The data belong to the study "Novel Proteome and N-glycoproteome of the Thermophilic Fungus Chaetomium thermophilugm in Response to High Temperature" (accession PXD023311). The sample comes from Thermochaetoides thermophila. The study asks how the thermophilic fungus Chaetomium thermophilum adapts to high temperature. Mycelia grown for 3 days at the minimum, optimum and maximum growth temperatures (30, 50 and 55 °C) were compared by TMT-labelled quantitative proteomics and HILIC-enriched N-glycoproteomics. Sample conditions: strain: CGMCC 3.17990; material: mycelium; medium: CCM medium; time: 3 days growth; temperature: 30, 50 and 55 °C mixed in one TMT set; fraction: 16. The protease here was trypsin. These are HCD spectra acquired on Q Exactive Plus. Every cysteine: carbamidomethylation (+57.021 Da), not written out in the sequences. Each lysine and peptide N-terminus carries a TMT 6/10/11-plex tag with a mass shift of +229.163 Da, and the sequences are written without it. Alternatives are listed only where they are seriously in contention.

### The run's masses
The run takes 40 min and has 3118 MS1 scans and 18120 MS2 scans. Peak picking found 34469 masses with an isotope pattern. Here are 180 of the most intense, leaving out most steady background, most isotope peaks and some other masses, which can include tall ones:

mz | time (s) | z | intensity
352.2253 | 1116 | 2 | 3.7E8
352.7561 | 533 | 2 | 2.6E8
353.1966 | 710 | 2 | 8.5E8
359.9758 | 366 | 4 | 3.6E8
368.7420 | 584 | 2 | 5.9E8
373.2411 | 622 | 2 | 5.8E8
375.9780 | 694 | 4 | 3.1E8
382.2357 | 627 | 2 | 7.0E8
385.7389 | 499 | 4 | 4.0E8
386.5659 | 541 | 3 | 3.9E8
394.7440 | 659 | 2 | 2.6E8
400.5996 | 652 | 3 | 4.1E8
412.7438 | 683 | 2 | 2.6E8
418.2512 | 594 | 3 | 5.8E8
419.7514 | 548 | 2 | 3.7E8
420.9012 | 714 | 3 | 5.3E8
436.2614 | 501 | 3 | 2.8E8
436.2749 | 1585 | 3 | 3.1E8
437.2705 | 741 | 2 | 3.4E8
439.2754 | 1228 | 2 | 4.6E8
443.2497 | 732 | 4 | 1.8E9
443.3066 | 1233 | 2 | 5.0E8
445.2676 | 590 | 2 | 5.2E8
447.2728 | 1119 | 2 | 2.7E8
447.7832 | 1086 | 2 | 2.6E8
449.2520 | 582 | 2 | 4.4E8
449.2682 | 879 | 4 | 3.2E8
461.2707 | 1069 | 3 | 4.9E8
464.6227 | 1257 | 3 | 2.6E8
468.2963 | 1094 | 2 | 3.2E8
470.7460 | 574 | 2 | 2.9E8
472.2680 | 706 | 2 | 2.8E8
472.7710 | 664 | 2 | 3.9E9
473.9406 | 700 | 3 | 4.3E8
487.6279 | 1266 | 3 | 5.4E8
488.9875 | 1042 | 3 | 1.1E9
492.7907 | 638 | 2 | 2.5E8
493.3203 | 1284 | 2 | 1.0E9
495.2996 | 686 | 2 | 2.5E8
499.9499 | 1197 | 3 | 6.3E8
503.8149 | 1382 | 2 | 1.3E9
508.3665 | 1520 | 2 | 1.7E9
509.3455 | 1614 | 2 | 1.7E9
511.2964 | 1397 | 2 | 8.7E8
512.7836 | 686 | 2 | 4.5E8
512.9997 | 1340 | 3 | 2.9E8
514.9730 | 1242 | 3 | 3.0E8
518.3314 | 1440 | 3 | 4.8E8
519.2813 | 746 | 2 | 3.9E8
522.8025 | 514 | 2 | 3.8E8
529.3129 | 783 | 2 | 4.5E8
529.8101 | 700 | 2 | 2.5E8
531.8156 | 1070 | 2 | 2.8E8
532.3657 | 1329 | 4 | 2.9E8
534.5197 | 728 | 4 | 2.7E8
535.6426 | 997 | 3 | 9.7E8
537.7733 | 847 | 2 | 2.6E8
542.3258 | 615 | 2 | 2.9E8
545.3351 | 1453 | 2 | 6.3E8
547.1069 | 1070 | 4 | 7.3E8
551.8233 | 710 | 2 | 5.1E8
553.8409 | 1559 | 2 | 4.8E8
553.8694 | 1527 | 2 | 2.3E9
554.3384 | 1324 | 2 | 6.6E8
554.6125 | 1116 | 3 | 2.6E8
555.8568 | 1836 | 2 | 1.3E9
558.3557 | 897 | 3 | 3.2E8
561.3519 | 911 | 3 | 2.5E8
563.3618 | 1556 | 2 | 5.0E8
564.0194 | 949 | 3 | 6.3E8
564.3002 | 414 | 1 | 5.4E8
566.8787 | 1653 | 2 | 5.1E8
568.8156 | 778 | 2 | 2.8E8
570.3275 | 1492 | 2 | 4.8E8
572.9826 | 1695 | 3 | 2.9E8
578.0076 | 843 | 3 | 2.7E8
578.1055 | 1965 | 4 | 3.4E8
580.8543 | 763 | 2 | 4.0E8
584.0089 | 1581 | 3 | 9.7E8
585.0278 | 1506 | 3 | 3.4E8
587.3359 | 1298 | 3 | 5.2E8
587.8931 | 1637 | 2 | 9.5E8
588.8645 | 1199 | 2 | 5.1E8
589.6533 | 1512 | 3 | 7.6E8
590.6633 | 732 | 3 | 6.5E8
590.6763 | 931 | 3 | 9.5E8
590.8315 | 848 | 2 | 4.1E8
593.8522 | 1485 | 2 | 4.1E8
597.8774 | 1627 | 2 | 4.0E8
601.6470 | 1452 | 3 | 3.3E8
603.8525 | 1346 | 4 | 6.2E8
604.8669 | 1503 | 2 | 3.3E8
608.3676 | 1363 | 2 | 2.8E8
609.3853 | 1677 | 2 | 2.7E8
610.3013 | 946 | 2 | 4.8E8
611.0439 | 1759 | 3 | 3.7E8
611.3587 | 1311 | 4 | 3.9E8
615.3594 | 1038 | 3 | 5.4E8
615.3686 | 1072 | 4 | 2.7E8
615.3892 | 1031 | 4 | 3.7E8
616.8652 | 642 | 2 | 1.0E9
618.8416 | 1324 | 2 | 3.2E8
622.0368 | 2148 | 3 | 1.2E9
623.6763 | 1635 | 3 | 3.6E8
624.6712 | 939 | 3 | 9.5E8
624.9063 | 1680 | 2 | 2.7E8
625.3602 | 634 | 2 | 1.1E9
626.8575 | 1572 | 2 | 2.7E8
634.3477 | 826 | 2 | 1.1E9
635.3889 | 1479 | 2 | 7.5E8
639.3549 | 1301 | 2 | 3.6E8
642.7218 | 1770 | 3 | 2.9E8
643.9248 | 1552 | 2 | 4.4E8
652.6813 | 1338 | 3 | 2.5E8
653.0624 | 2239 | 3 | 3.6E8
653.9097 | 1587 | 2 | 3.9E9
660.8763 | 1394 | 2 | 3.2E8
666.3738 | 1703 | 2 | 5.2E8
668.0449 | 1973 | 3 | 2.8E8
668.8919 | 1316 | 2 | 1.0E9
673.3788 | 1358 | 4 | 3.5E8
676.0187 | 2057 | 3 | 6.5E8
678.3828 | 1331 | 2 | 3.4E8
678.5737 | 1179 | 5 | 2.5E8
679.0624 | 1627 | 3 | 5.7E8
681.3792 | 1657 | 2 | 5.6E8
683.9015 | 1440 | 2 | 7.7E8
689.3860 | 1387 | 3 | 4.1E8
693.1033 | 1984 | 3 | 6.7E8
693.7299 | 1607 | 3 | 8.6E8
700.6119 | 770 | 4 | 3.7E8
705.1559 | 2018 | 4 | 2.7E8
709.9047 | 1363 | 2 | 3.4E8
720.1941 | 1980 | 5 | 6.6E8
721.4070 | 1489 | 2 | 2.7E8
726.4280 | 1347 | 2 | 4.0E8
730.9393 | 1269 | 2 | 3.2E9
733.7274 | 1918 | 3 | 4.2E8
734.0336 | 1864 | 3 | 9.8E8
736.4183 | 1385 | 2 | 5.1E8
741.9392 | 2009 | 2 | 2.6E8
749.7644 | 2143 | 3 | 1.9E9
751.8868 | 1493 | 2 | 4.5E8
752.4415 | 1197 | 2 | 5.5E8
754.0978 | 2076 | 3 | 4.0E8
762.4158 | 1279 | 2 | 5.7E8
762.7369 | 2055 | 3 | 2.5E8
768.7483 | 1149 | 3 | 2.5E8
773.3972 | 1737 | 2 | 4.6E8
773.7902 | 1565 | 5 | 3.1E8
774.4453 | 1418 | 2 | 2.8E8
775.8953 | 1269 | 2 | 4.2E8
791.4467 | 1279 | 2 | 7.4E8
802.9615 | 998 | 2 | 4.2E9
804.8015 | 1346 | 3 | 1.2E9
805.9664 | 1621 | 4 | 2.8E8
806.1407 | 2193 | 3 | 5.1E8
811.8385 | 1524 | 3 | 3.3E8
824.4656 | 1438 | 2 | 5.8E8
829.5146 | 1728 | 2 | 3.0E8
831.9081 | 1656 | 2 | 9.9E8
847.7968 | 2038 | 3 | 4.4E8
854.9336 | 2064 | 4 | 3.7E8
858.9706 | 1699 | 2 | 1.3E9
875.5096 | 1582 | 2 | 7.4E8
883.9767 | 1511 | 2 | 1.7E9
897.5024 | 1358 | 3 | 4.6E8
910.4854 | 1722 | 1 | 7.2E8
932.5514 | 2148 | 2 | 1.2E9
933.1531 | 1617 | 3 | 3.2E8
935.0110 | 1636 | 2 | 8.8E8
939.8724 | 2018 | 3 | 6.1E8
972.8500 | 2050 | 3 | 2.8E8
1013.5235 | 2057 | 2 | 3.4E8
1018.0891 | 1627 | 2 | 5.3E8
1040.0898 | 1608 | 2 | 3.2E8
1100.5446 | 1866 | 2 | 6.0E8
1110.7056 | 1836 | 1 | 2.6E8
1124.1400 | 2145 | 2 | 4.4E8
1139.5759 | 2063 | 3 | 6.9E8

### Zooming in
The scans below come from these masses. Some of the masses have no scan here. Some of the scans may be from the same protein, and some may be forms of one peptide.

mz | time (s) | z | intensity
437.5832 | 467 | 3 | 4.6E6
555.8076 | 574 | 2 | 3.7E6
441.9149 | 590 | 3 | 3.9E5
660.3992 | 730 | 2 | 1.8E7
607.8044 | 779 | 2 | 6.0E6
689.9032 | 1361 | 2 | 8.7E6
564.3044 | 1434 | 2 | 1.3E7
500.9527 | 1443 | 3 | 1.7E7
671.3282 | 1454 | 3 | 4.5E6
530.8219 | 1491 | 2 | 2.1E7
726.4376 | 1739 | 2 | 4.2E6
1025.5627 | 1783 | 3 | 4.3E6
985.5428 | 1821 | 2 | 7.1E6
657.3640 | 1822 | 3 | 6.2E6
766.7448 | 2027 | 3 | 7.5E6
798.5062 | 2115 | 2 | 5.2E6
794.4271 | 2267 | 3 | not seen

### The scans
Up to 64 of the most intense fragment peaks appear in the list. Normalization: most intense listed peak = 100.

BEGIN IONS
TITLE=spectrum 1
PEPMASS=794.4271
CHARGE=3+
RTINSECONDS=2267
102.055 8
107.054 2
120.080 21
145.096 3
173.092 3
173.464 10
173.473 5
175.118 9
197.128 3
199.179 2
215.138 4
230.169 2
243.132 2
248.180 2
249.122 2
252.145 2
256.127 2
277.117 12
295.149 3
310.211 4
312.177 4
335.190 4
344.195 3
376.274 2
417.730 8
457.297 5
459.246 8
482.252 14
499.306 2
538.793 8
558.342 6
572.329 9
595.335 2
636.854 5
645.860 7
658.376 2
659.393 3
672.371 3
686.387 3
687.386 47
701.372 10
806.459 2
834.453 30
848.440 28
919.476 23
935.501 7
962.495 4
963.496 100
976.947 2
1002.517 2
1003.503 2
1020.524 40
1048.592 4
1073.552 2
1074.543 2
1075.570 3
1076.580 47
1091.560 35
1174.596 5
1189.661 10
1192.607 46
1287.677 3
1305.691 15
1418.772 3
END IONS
Best candidate: VGATEFELLTATAFELFHR, secure
From: dihydrofolate synthase (CTHT_0066900, G0SGM8, Chaetomium thermophilum)
Identified fragments: E immonium = 102.055, F immonium = 120.080, internal AT-CO = 145.096, internal AT = 173.092, y1 = 175.118, internal LT-H2O = 197.128, internal LT = 215.138, whole tag = 230.169, internal EL = 243.132, internal EF-CO = 249.122, internal EF = 277.117, y2-NH3 = 295.149, y2 = 312.177, b3 = 457.297, y3 = 459.246, b4 = 558.342, y4 = 572.329, a5 = 659.393, b5 = 687.386, y5 = 701.372, a6 = 806.459, b6 = 834.453, y6 = 848.440, y7 = 919.476, a7 = 935.501, b7 = 963.496, y8-H2O = 1002.517, y8-NH3 = 1003.503, y8 = 1020.524, a8 = 1048.592, y9-H2O = 1073.552, y9-NH3 = 1074.543, b8 = 1076.580, y9 = 1091.560, y10-H2O = 1174.596, b9 = 1189.661, y10 = 1192.607, y11-H2O = 1287.677, y11 = 1305.691, y12 = 1418.772

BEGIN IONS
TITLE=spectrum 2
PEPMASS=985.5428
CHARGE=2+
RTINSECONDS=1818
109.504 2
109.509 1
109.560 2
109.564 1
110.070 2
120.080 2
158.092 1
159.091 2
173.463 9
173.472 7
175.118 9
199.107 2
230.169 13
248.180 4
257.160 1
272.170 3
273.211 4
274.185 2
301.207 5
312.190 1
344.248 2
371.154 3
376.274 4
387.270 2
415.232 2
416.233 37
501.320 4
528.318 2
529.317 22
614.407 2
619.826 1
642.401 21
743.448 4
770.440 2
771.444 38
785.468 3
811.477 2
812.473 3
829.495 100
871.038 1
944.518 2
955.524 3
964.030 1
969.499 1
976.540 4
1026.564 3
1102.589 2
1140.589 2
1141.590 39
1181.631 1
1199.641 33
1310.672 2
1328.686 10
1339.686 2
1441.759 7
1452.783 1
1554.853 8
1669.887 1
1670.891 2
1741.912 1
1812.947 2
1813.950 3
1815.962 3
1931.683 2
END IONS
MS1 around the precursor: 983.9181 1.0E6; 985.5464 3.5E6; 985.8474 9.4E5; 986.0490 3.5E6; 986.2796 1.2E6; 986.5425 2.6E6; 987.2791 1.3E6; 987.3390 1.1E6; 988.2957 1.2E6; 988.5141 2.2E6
Best candidate: ADIIEPSADPTLMLVR, secure
From: Nuclear protein localization protein 4 (CTHT_0009420, G0S0B4, Chaetomium thermophilum)
Identified fragments: y1-NH3 = 158.092, y1 = 175.118, internal PT = 199.107, whole tag = 230.169, y2-NH3 = 257.160, a1 = 273.211, y2 = 274.185, b1 = 301.207, internal PTL = 312.190, internal PSAD = 371.154, y3 = 387.270, b2 = 416.233, a3 = 501.320, b3 = 529.317, a4 = 614.407, b4 = 642.401, a5 = 743.448, b5 = 771.444, y7-H2O = 811.477, y7-NH3 = 812.473, y7 = 829.495, y8 = 944.518, b7 = 955.524, parent-H2O++ = 976.540, b8 = 1026.564, y10 = 1102.589, b9 = 1141.590, y11-H2O = 1181.631, y11 = 1199.641, y12-H2O = 1310.672, y12 = 1328.686, b11 = 1339.686, y13 = 1441.759, b12 = 1452.783, y14 = 1554.853, y15 = 1669.887, y15 M+1 = 1670.891

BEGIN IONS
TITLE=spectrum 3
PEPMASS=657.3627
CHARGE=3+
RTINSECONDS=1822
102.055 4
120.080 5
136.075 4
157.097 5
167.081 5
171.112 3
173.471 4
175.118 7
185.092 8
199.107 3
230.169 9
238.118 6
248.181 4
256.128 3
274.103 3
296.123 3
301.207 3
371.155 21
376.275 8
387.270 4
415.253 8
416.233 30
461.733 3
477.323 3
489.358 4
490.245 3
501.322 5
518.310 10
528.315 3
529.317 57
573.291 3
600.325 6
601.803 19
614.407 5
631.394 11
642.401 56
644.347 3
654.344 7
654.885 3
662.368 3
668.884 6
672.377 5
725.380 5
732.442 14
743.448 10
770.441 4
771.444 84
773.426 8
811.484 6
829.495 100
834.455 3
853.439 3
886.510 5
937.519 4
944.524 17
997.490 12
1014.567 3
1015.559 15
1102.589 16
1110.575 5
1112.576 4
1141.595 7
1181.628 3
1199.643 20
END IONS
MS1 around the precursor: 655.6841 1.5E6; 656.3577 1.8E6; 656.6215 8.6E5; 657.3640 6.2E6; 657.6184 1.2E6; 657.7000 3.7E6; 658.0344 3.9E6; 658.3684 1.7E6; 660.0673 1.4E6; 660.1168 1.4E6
The same neutral mass as scan 2, at another charge and at about the same time. Shared peaks include scan 2's b5, b9, y1, y3, y7, y8, y10 and y11.
Best candidate: ADIIEPSADPTLMLVR, secure
From: Nuclear protein localization protein 4 (CTHT_0009420, G0S0B4, Chaetomium thermophilum)
Identified fragments: E immonium = 102.055, internal PS-CO = 157.097, internal PS-H2O = 167.081, internal PT-CO = 171.112, y1 = 175.118, internal PS = 185.092, internal PT = 199.107, whole tag = 230.169, internal PSA-H2O = 238.118, internal PSA = 256.128, internal SAD = 274.103, b1 = 301.207, internal PSAD = 371.155, y3 = 387.270, y7++ = 415.253, b2 = 416.233, a3 = 501.322, y4 = 518.310, b3 = 529.317, y11++ = 600.325, a4 = 614.407, y5 = 631.394, b4 = 642.401, y6 = 732.442, a5 = 743.448, b5 = 771.444, y7-H2O = 811.484, y7 = 829.495, b7-H2O = 937.519, y8 = 944.524, y9 = 1015.559, y10 = 1102.589, b9 = 1141.595, y11-H2O = 1181.628, y11 = 1199.643

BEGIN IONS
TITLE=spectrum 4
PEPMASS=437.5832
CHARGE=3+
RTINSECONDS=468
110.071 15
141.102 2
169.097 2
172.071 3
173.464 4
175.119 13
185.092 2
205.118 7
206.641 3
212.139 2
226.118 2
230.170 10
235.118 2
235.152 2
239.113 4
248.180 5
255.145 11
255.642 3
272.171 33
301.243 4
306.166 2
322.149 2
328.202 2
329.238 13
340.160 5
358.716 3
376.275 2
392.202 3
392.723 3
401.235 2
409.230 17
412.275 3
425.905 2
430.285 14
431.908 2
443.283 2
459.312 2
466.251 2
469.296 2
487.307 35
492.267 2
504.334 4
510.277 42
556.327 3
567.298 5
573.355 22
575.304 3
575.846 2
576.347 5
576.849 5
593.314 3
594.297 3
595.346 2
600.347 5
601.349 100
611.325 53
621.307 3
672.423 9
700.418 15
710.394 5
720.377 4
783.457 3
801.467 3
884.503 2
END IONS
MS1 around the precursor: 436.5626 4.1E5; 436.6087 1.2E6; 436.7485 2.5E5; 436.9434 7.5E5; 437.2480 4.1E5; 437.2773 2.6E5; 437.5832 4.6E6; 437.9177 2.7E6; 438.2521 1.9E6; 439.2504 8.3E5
Best candidate: VTGNVTTHPR, secure
From: Putative transporter protein (CTHT_0038510, G0S8L5, Chaetomium thermophilum)
Identified fragments: H immonium = 110.071, internal GN = 172.071, y1 = 175.119, y3++ = 205.118, whole tag = 230.170, internal HP = 235.118, internal TH = 239.113, y2-NH3 = 255.145, y4++ = 255.642, y2 = 272.171, a1 = 301.243, y5++ = 306.166, internal TTH-H2O = 322.149, b1 = 329.238, internal TTH = 340.160, y3-NH3 = 392.202, y3 = 409.230, b2-H2O = 412.275, b2 = 430.285, parent-NH3+++ = 431.908, a3 = 459.312, b3-H2O = 469.296, b3 = 487.307, y4-H2O = 492.267, y4 = 510.277, a4 = 573.355, y5-H2O = 593.314, y5-NH3 = 594.297, b4 = 601.349, y5 = 611.325, a5 = 672.423, b5 = 700.418, y6 = 710.394, b6-H2O = 783.457, b6 = 801.467, b7-H2O = 884.503

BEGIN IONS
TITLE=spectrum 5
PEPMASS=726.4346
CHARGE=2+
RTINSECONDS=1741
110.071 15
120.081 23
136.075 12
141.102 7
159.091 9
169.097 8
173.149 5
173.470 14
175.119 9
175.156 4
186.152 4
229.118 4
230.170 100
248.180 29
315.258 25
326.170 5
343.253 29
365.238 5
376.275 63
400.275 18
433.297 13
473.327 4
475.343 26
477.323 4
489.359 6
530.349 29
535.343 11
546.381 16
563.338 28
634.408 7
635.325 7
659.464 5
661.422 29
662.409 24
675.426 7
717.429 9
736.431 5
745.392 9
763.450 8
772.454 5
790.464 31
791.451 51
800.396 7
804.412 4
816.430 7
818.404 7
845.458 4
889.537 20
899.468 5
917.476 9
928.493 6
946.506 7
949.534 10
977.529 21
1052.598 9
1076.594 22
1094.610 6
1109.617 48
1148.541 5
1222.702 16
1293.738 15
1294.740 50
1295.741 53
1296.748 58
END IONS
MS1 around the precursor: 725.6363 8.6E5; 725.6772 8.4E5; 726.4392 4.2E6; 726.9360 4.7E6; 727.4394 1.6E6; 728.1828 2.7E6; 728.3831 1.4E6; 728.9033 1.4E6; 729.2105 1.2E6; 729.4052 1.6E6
Best candidate: IGYVEWVK, secure
From: Uncharacterized protein (CTHT_0074630, G0SI61, Chaetomium thermophilum)
Identified fragments: Y immonium = 136.075, W immonium = 159.091, internal VE = 229.118, whole tag = 230.170, a1 = 315.258, b1 = 343.253, y1 = 376.275, b2 = 400.275, y2 = 475.343, a3 = 535.343, b3 = 563.338, a4 = 634.408, y3 = 661.422, b4 = 662.409, parent-H2O++ = 717.429, a5 = 763.450, y4-H2O = 772.454, y4 = 790.464, b5 = 791.451, y5 = 889.537, a6 = 949.534, b6 = 977.529, y6 = 1052.598, b7 = 1076.594, y7 = 1109.617

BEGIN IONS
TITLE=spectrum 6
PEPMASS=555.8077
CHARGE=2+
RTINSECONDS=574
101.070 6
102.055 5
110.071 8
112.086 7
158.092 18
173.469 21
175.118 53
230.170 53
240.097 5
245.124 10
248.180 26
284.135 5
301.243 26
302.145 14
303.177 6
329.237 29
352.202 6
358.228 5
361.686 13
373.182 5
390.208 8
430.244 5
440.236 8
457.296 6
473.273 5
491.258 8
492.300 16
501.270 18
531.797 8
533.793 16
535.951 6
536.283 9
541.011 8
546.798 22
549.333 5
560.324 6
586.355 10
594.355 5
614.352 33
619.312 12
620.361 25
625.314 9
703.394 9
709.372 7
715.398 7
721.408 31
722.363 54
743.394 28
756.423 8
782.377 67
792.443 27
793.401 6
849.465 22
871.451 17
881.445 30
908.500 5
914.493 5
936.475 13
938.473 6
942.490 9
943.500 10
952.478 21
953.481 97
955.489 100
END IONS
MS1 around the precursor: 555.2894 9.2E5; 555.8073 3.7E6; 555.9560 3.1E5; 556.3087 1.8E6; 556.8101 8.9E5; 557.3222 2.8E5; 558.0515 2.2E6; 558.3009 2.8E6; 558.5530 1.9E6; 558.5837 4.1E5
Best candidate: VYQTAGSR, secure
From: DUF8035 domain-containing protein (CTHT_0013990, G0S1L1, Chaetomium thermophilum)
Identified fragments: Q immonium = 101.070, R-NH3 immonium = 112.086, y1-NH3 = 158.092, y1 = 175.118, whole tag = 230.170, y2-NH3 = 245.124, a1 = 301.243, y3-NH3 = 302.145, b1 = 329.237, y4-NH3 = 373.182, y4 = 390.208, y5 = 491.258, b2 = 492.300, parent-H2O++ = 546.798, y6 = 619.312, b3 = 620.361, b4-H2O = 703.394, b4 = 721.408, y7 = 782.377, b5 = 792.443, b6 = 849.465

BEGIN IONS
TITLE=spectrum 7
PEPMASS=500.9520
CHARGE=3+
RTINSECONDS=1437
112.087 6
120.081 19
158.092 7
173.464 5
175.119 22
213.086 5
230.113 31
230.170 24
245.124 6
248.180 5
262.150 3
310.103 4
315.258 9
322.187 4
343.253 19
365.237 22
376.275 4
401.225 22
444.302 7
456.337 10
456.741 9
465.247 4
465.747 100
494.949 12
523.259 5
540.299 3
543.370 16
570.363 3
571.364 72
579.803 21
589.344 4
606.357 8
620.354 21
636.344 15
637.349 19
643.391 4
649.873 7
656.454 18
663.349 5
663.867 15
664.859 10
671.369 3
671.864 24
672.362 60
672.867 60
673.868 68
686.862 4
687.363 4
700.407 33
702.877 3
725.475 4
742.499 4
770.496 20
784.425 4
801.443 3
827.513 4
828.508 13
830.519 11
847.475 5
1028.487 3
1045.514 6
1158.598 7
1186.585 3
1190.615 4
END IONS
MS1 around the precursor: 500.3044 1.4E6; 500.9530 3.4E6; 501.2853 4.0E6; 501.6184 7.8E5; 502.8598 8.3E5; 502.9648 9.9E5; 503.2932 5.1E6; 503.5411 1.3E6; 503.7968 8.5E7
Best candidate: unassigned

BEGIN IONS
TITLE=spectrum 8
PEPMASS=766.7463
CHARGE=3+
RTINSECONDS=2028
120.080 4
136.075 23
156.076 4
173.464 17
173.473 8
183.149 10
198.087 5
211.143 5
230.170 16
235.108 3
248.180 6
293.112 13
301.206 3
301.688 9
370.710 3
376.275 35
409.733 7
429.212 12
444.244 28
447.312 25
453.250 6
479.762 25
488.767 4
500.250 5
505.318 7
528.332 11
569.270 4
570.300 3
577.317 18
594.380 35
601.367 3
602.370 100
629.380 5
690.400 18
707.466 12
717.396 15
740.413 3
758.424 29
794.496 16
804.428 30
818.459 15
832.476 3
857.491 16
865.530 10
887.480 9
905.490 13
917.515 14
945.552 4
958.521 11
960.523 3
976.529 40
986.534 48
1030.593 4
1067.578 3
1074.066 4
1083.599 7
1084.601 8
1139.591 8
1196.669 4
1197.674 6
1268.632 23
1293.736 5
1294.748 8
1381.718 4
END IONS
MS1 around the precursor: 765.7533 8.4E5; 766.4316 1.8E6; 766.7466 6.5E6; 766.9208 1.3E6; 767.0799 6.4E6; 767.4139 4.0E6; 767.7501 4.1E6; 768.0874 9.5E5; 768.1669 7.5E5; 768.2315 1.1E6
Best candidate: FAEIQSAYEILSDPEK, secure
From: DnaJ homolog 1, mitochondrial (CTHT_0030270, G0S3Q7, Chaetomium thermophilum)
Identified fragments: F immonium = 120.080, Y immonium = 136.075, whole tag = 230.170, internal AY = 235.108, internal YE = 293.112, y3++ = 301.688, y1 = 376.275, y2 = 505.318, b3 = 577.317, y3 = 602.370, b4 = 690.400, y4 = 717.396, y5 = 804.428, b5 = 818.459, b6-H2O = 887.480, b6 = 905.490, y6 = 917.515, b7-H2O = 958.521, b7 = 976.529, y7 = 1030.593, b8 = 1139.591, b9 = 1268.632, b10 = 1381.718

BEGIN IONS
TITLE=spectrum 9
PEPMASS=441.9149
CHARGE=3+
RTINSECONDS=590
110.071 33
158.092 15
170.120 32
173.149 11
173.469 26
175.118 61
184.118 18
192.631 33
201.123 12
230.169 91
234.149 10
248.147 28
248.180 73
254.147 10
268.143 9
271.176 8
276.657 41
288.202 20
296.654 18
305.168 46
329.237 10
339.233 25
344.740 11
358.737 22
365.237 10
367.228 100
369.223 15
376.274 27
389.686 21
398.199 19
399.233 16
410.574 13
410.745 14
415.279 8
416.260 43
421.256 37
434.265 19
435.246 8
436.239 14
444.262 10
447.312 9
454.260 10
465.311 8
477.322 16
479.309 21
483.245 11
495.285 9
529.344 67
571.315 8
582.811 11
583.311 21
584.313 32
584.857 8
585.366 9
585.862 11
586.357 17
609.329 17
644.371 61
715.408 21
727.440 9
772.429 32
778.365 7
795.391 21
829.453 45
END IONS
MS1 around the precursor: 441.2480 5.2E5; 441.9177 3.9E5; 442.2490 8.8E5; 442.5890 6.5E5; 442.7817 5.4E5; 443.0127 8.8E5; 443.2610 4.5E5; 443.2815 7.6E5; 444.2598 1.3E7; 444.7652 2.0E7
Best candidate: HQGGADIQLR, secure
From: Transcription initiation factor TFIID subunit 7-like protein (CTHT_0060220, G0SEZ3, Chaetomium thermophilum)
Identified fragments: H immonium = 110.071, y1-NH3 = 158.092, y1 = 175.118, b1++ = 184.118, whole tag = 230.169, b2++ = 248.147, b3-NH3++ = 268.143, y2-NH3 = 271.176, b3++ = 276.657, y2 = 288.202, b4-NH3++ = 296.654, b4++ = 305.168, a1 = 339.233, b1 = 367.228, b6-NH3++ = 389.686, b6++ = 398.199, y3-NH3 = 399.233, y3 = 416.260, parent-NH3+++ = 436.239, b2 = 495.285, y4 = 529.344, b4 = 609.329, y5 = 644.371, y6 = 715.408, y7 = 772.429, b6-NH3 = 778.365, b6 = 795.391, y8 = 829.453

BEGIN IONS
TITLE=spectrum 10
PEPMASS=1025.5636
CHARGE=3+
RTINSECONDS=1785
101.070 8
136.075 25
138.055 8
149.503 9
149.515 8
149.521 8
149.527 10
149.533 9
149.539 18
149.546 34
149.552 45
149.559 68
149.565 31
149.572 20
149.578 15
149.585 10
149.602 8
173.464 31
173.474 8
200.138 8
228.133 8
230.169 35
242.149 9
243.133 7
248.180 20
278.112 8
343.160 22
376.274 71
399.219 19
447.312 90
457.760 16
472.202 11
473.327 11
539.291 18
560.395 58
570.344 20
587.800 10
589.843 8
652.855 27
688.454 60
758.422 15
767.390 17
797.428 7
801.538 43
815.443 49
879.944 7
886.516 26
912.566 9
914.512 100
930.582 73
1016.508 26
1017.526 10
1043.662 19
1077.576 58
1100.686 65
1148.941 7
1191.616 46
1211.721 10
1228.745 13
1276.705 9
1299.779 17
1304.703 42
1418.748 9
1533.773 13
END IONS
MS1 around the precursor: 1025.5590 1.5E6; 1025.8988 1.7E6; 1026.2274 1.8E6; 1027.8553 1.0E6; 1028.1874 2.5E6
Best candidate: no peptide assigned

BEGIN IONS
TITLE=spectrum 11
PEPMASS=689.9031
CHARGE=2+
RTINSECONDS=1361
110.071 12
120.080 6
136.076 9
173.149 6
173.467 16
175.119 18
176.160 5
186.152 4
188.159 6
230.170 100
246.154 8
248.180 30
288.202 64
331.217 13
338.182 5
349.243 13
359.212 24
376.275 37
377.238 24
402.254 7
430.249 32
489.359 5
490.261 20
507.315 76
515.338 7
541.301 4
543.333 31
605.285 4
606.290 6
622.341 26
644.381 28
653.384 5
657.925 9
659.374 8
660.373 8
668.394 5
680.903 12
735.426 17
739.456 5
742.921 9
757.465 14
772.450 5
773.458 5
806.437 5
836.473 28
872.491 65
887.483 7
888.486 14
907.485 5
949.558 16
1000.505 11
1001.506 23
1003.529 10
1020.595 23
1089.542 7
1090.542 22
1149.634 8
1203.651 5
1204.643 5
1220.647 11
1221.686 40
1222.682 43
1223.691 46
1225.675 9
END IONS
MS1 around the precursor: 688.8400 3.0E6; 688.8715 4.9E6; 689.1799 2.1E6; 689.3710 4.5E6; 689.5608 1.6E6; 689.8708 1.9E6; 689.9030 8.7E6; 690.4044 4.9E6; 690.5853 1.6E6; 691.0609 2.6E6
Best candidate: EALTIDMK, secure
From: N-terminal acetyltransferase-like protein (CTHT_0031530, G0S4M4, Chaetomium thermophilum)
Identified fragments: whole tag = 230.170, a1 = 331.217, b1 = 359.212, y1 = 376.275, a2 = 402.254, b2 = 430.249, y2 = 507.315, a3 = 515.338, b3 = 543.333, y3 = 622.341, b4 = 644.381, parent-H2O++ = 680.903, y4 = 735.426, b5-H2O = 739.456, b5 = 757.465, y5 = 836.473, b6 = 872.491, y6 = 949.558, b7 = 1003.529, y7 = 1020.595

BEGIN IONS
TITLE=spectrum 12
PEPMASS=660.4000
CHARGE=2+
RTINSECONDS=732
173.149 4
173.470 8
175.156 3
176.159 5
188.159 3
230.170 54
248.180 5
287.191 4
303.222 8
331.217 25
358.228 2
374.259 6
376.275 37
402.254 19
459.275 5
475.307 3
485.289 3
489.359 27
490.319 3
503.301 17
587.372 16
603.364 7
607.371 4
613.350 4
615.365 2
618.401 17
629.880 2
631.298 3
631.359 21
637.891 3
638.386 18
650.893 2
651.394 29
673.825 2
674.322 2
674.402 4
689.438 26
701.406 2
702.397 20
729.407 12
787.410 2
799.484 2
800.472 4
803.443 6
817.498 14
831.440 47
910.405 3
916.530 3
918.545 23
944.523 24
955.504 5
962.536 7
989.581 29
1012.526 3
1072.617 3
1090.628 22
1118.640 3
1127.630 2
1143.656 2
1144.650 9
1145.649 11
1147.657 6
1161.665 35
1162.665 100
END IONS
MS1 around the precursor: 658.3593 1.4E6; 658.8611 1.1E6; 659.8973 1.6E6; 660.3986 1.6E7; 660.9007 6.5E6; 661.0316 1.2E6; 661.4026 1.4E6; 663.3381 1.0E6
Best candidate: TATQAEIK, secure
From: DnaJ homolog 1, mitochondrial (CTHT_0030270, G0S3Q7, Chaetomium thermophilum)
Identified fragments: whole tag = 230.170, a1 = 303.222, b1 = 331.217, a2 = 374.259, y1 = 376.275, b2 = 402.254, a3 = 475.307, b3-H2O = 485.289, y2 = 489.359, b3 = 503.301, a4 = 603.364, b4-H2O = 613.350, y3 = 618.401, b4 = 631.359, parent-H2O++ = 651.394, a5 = 674.402, y4 = 689.438, b5 = 702.397, y5-H2O = 799.484, y5-NH3 = 800.472, a6 = 803.443, y5 = 817.498, b6 = 831.440, a7 = 916.530, y6 = 918.545, b7 = 944.523, y7 = 989.581

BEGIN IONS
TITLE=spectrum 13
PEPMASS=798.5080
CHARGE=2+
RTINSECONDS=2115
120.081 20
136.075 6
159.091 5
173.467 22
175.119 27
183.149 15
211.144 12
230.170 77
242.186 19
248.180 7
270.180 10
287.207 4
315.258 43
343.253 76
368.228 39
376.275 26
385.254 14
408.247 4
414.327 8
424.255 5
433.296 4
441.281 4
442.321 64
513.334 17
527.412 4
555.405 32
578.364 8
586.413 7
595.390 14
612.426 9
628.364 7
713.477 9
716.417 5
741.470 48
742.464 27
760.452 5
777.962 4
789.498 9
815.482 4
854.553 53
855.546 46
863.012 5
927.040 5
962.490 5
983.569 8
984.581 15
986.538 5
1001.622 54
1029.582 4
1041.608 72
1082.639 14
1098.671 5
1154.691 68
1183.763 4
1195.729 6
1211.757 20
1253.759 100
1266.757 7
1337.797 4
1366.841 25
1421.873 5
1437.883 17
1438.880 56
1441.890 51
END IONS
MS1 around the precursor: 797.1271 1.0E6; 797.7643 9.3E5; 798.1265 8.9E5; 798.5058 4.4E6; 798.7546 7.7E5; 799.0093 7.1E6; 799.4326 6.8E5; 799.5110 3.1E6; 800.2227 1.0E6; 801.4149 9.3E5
Best candidate: IVLGELFPLPIR, uncertain; or ILVGELFPLPIR, outside chance
Two adjacent residues could be the other way round.
Identified fragments for the leading candidate: F immonium = 120.081, y1 = 175.119, internal PL-CO = 183.149, internal PL = 211.144, whole tag = 230.170, internal VLG = 270.180, a1 = 315.258, b1 = 343.253, y3-NH3 = 368.228, y3 = 385.254, a2 = 414.327, b2 = 442.321, a3 = 527.412, b3 = 555.405, y5-NH3 = 578.364, y5 = 595.390, b4 = 612.426, a5 = 713.477, b5 = 741.470, y6 = 742.464, parent-H2O++ = 789.498, b6 = 854.553, y7 = 855.546, y8 = 984.581, b7 = 1001.622, y9 = 1041.608, b8 = 1098.671, y10 = 1154.691, a9 = 1183.763, b9 = 1211.757, y11 = 1253.759

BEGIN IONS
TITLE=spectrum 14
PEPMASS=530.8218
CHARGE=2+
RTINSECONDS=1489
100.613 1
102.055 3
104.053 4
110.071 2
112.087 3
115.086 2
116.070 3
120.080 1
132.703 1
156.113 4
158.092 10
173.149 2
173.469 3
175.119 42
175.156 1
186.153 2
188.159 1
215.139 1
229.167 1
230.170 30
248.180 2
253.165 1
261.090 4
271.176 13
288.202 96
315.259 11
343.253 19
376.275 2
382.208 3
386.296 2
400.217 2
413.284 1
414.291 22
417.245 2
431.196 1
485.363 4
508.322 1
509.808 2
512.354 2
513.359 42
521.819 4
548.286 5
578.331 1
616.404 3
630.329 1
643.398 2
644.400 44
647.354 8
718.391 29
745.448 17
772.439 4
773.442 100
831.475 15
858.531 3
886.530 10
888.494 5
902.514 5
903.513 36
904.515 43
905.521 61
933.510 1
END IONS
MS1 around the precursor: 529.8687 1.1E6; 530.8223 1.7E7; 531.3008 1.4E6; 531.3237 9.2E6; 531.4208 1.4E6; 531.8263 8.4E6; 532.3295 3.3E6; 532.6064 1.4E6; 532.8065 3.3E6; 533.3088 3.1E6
Best candidate: LAVMELR, secure
From: N-terminal acetyltransferase-like protein (CTHT_0031530, G0S4M4, Chaetomium thermophilum)
Identified fragments: E immonium = 102.055, M immonium = 104.053, R-NH3 immonium = 112.087, y1-NH3 = 158.092, y1 = 175.119, whole tag = 230.170, internal ME = 261.090, y2-NH3 = 271.176, y2 = 288.202, a1 = 315.259, b1 = 343.253, a2 = 386.296, y3-NH3 = 400.217, b2 = 414.291, y3 = 417.245, internal AVME = 431.196, a3 = 485.363, b3 = 513.359, parent-H2O++ = 521.819, y4 = 548.286, a4 = 616.404, y5-NH3 = 630.329, b4 = 644.400, y5 = 647.354, y6 = 718.391, a5 = 745.448, b5 = 773.442, a6 = 858.531, b6 = 886.530

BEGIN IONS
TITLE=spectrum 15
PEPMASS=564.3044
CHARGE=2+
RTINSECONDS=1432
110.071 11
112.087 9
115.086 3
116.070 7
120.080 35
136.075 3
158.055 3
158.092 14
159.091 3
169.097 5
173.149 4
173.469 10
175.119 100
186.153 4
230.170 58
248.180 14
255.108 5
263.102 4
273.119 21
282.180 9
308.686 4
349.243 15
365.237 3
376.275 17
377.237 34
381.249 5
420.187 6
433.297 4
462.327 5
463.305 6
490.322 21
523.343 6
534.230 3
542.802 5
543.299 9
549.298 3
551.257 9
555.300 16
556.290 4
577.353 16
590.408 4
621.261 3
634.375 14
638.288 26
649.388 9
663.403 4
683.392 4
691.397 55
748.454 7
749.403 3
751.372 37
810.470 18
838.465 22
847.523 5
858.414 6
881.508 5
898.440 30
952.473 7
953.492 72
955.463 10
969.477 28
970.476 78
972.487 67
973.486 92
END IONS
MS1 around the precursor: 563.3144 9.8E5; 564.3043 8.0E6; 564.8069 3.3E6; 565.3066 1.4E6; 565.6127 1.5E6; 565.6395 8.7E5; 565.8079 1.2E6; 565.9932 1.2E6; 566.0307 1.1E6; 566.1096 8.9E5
Best candidate: FLSGGFDR, secure
From: Uncharacterized protein (CTHT_0017830, G0S2N1, Chaetomium thermophilum)
Identified fragments: R-NH3 immonium = 112.087, F immonium = 120.080, y1-NH3 = 158.092, y1 = 175.119, whole tag = 230.170, internal FD = 263.102, y2-NH3 = 273.119, a1 = 349.243, b1 = 377.237, y3-NH3 = 420.187, a2 = 462.327, b2 = 490.322, y5-NH3 = 534.230, y5 = 551.257, parent-H2O++ = 555.300, b3 = 577.353, y6-NH3 = 621.261, b4 = 634.375, y6 = 638.288, a5 = 663.403, b5 = 691.397, y7 = 751.372, a6 = 810.470, b6 = 838.465, b7 = 953.492

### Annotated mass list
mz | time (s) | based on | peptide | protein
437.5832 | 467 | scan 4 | VTGNVTTHPR | Putative transporter protein (G0S8L5)
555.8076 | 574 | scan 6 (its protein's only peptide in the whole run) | VYQTAGSR | DUF8035 domain-containing protein (G0S1L1) (rests on one peptide)
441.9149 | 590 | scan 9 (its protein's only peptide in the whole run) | HQGGADIQLR | Transcription initiation factor TFIID subunit 7-like protein (G0SEZ3) (rests on one peptide)
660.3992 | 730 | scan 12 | TATQAEIK | DnaJ homolog 1, mitochondrial (G0S3Q7)
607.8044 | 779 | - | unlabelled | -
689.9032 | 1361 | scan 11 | EALTIDMK | N-terminal acetyltransferase-like protein (G0S4M4)
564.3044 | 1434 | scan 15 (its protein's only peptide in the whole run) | FLSGGFDR | Uncharacterized protein (G0S2N1) (rests on one peptide)
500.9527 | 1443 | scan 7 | unlabelled | -
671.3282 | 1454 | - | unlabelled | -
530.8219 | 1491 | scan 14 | LAVMELR | N-terminal acetyltransferase-like protein (G0S4M4)
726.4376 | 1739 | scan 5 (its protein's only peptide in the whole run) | IGYVEWVK | Uncharacterized protein (G0SI61) (rests on one peptide)
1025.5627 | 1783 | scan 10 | unlabelled | -
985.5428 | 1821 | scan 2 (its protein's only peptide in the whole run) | ADIIEPSADPTLMLVR | Nuclear protein localization protein 4 (G0S0B4) (rests on one peptide)
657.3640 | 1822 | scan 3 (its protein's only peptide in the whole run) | ADIIEPSADPTLMLVR | Nuclear protein localization protein 4 (G0S0B4) (rests on one peptide)
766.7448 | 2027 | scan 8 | FAEIQSAYEILSDPEK | DnaJ homolog 1, mitochondrial (G0S3Q7)
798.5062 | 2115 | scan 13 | IVLGELFPLPIR (only a guess) | -
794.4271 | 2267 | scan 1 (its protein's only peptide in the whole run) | VGATEFELLTATAFELFHR | dihydrofolate synthase (G0SGM8) (rests on one peptide)

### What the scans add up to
- Scans 8 and 12: 2 peptides of DnaJ homolog 1, mitochondrial (CTHT_0030270, G0S3Q7, Chaetomium thermophilum). These scans cover residues 50-57 and 81-96 of its 490 residues.
- Scans 11 and 14: 2 peptides of N-terminal acetyltransferase-like protein (CTHT_0031530, G0S4M4, Chaetomium thermophilum). These scans cover residues 68-75 and 221-227 of its 744 residues.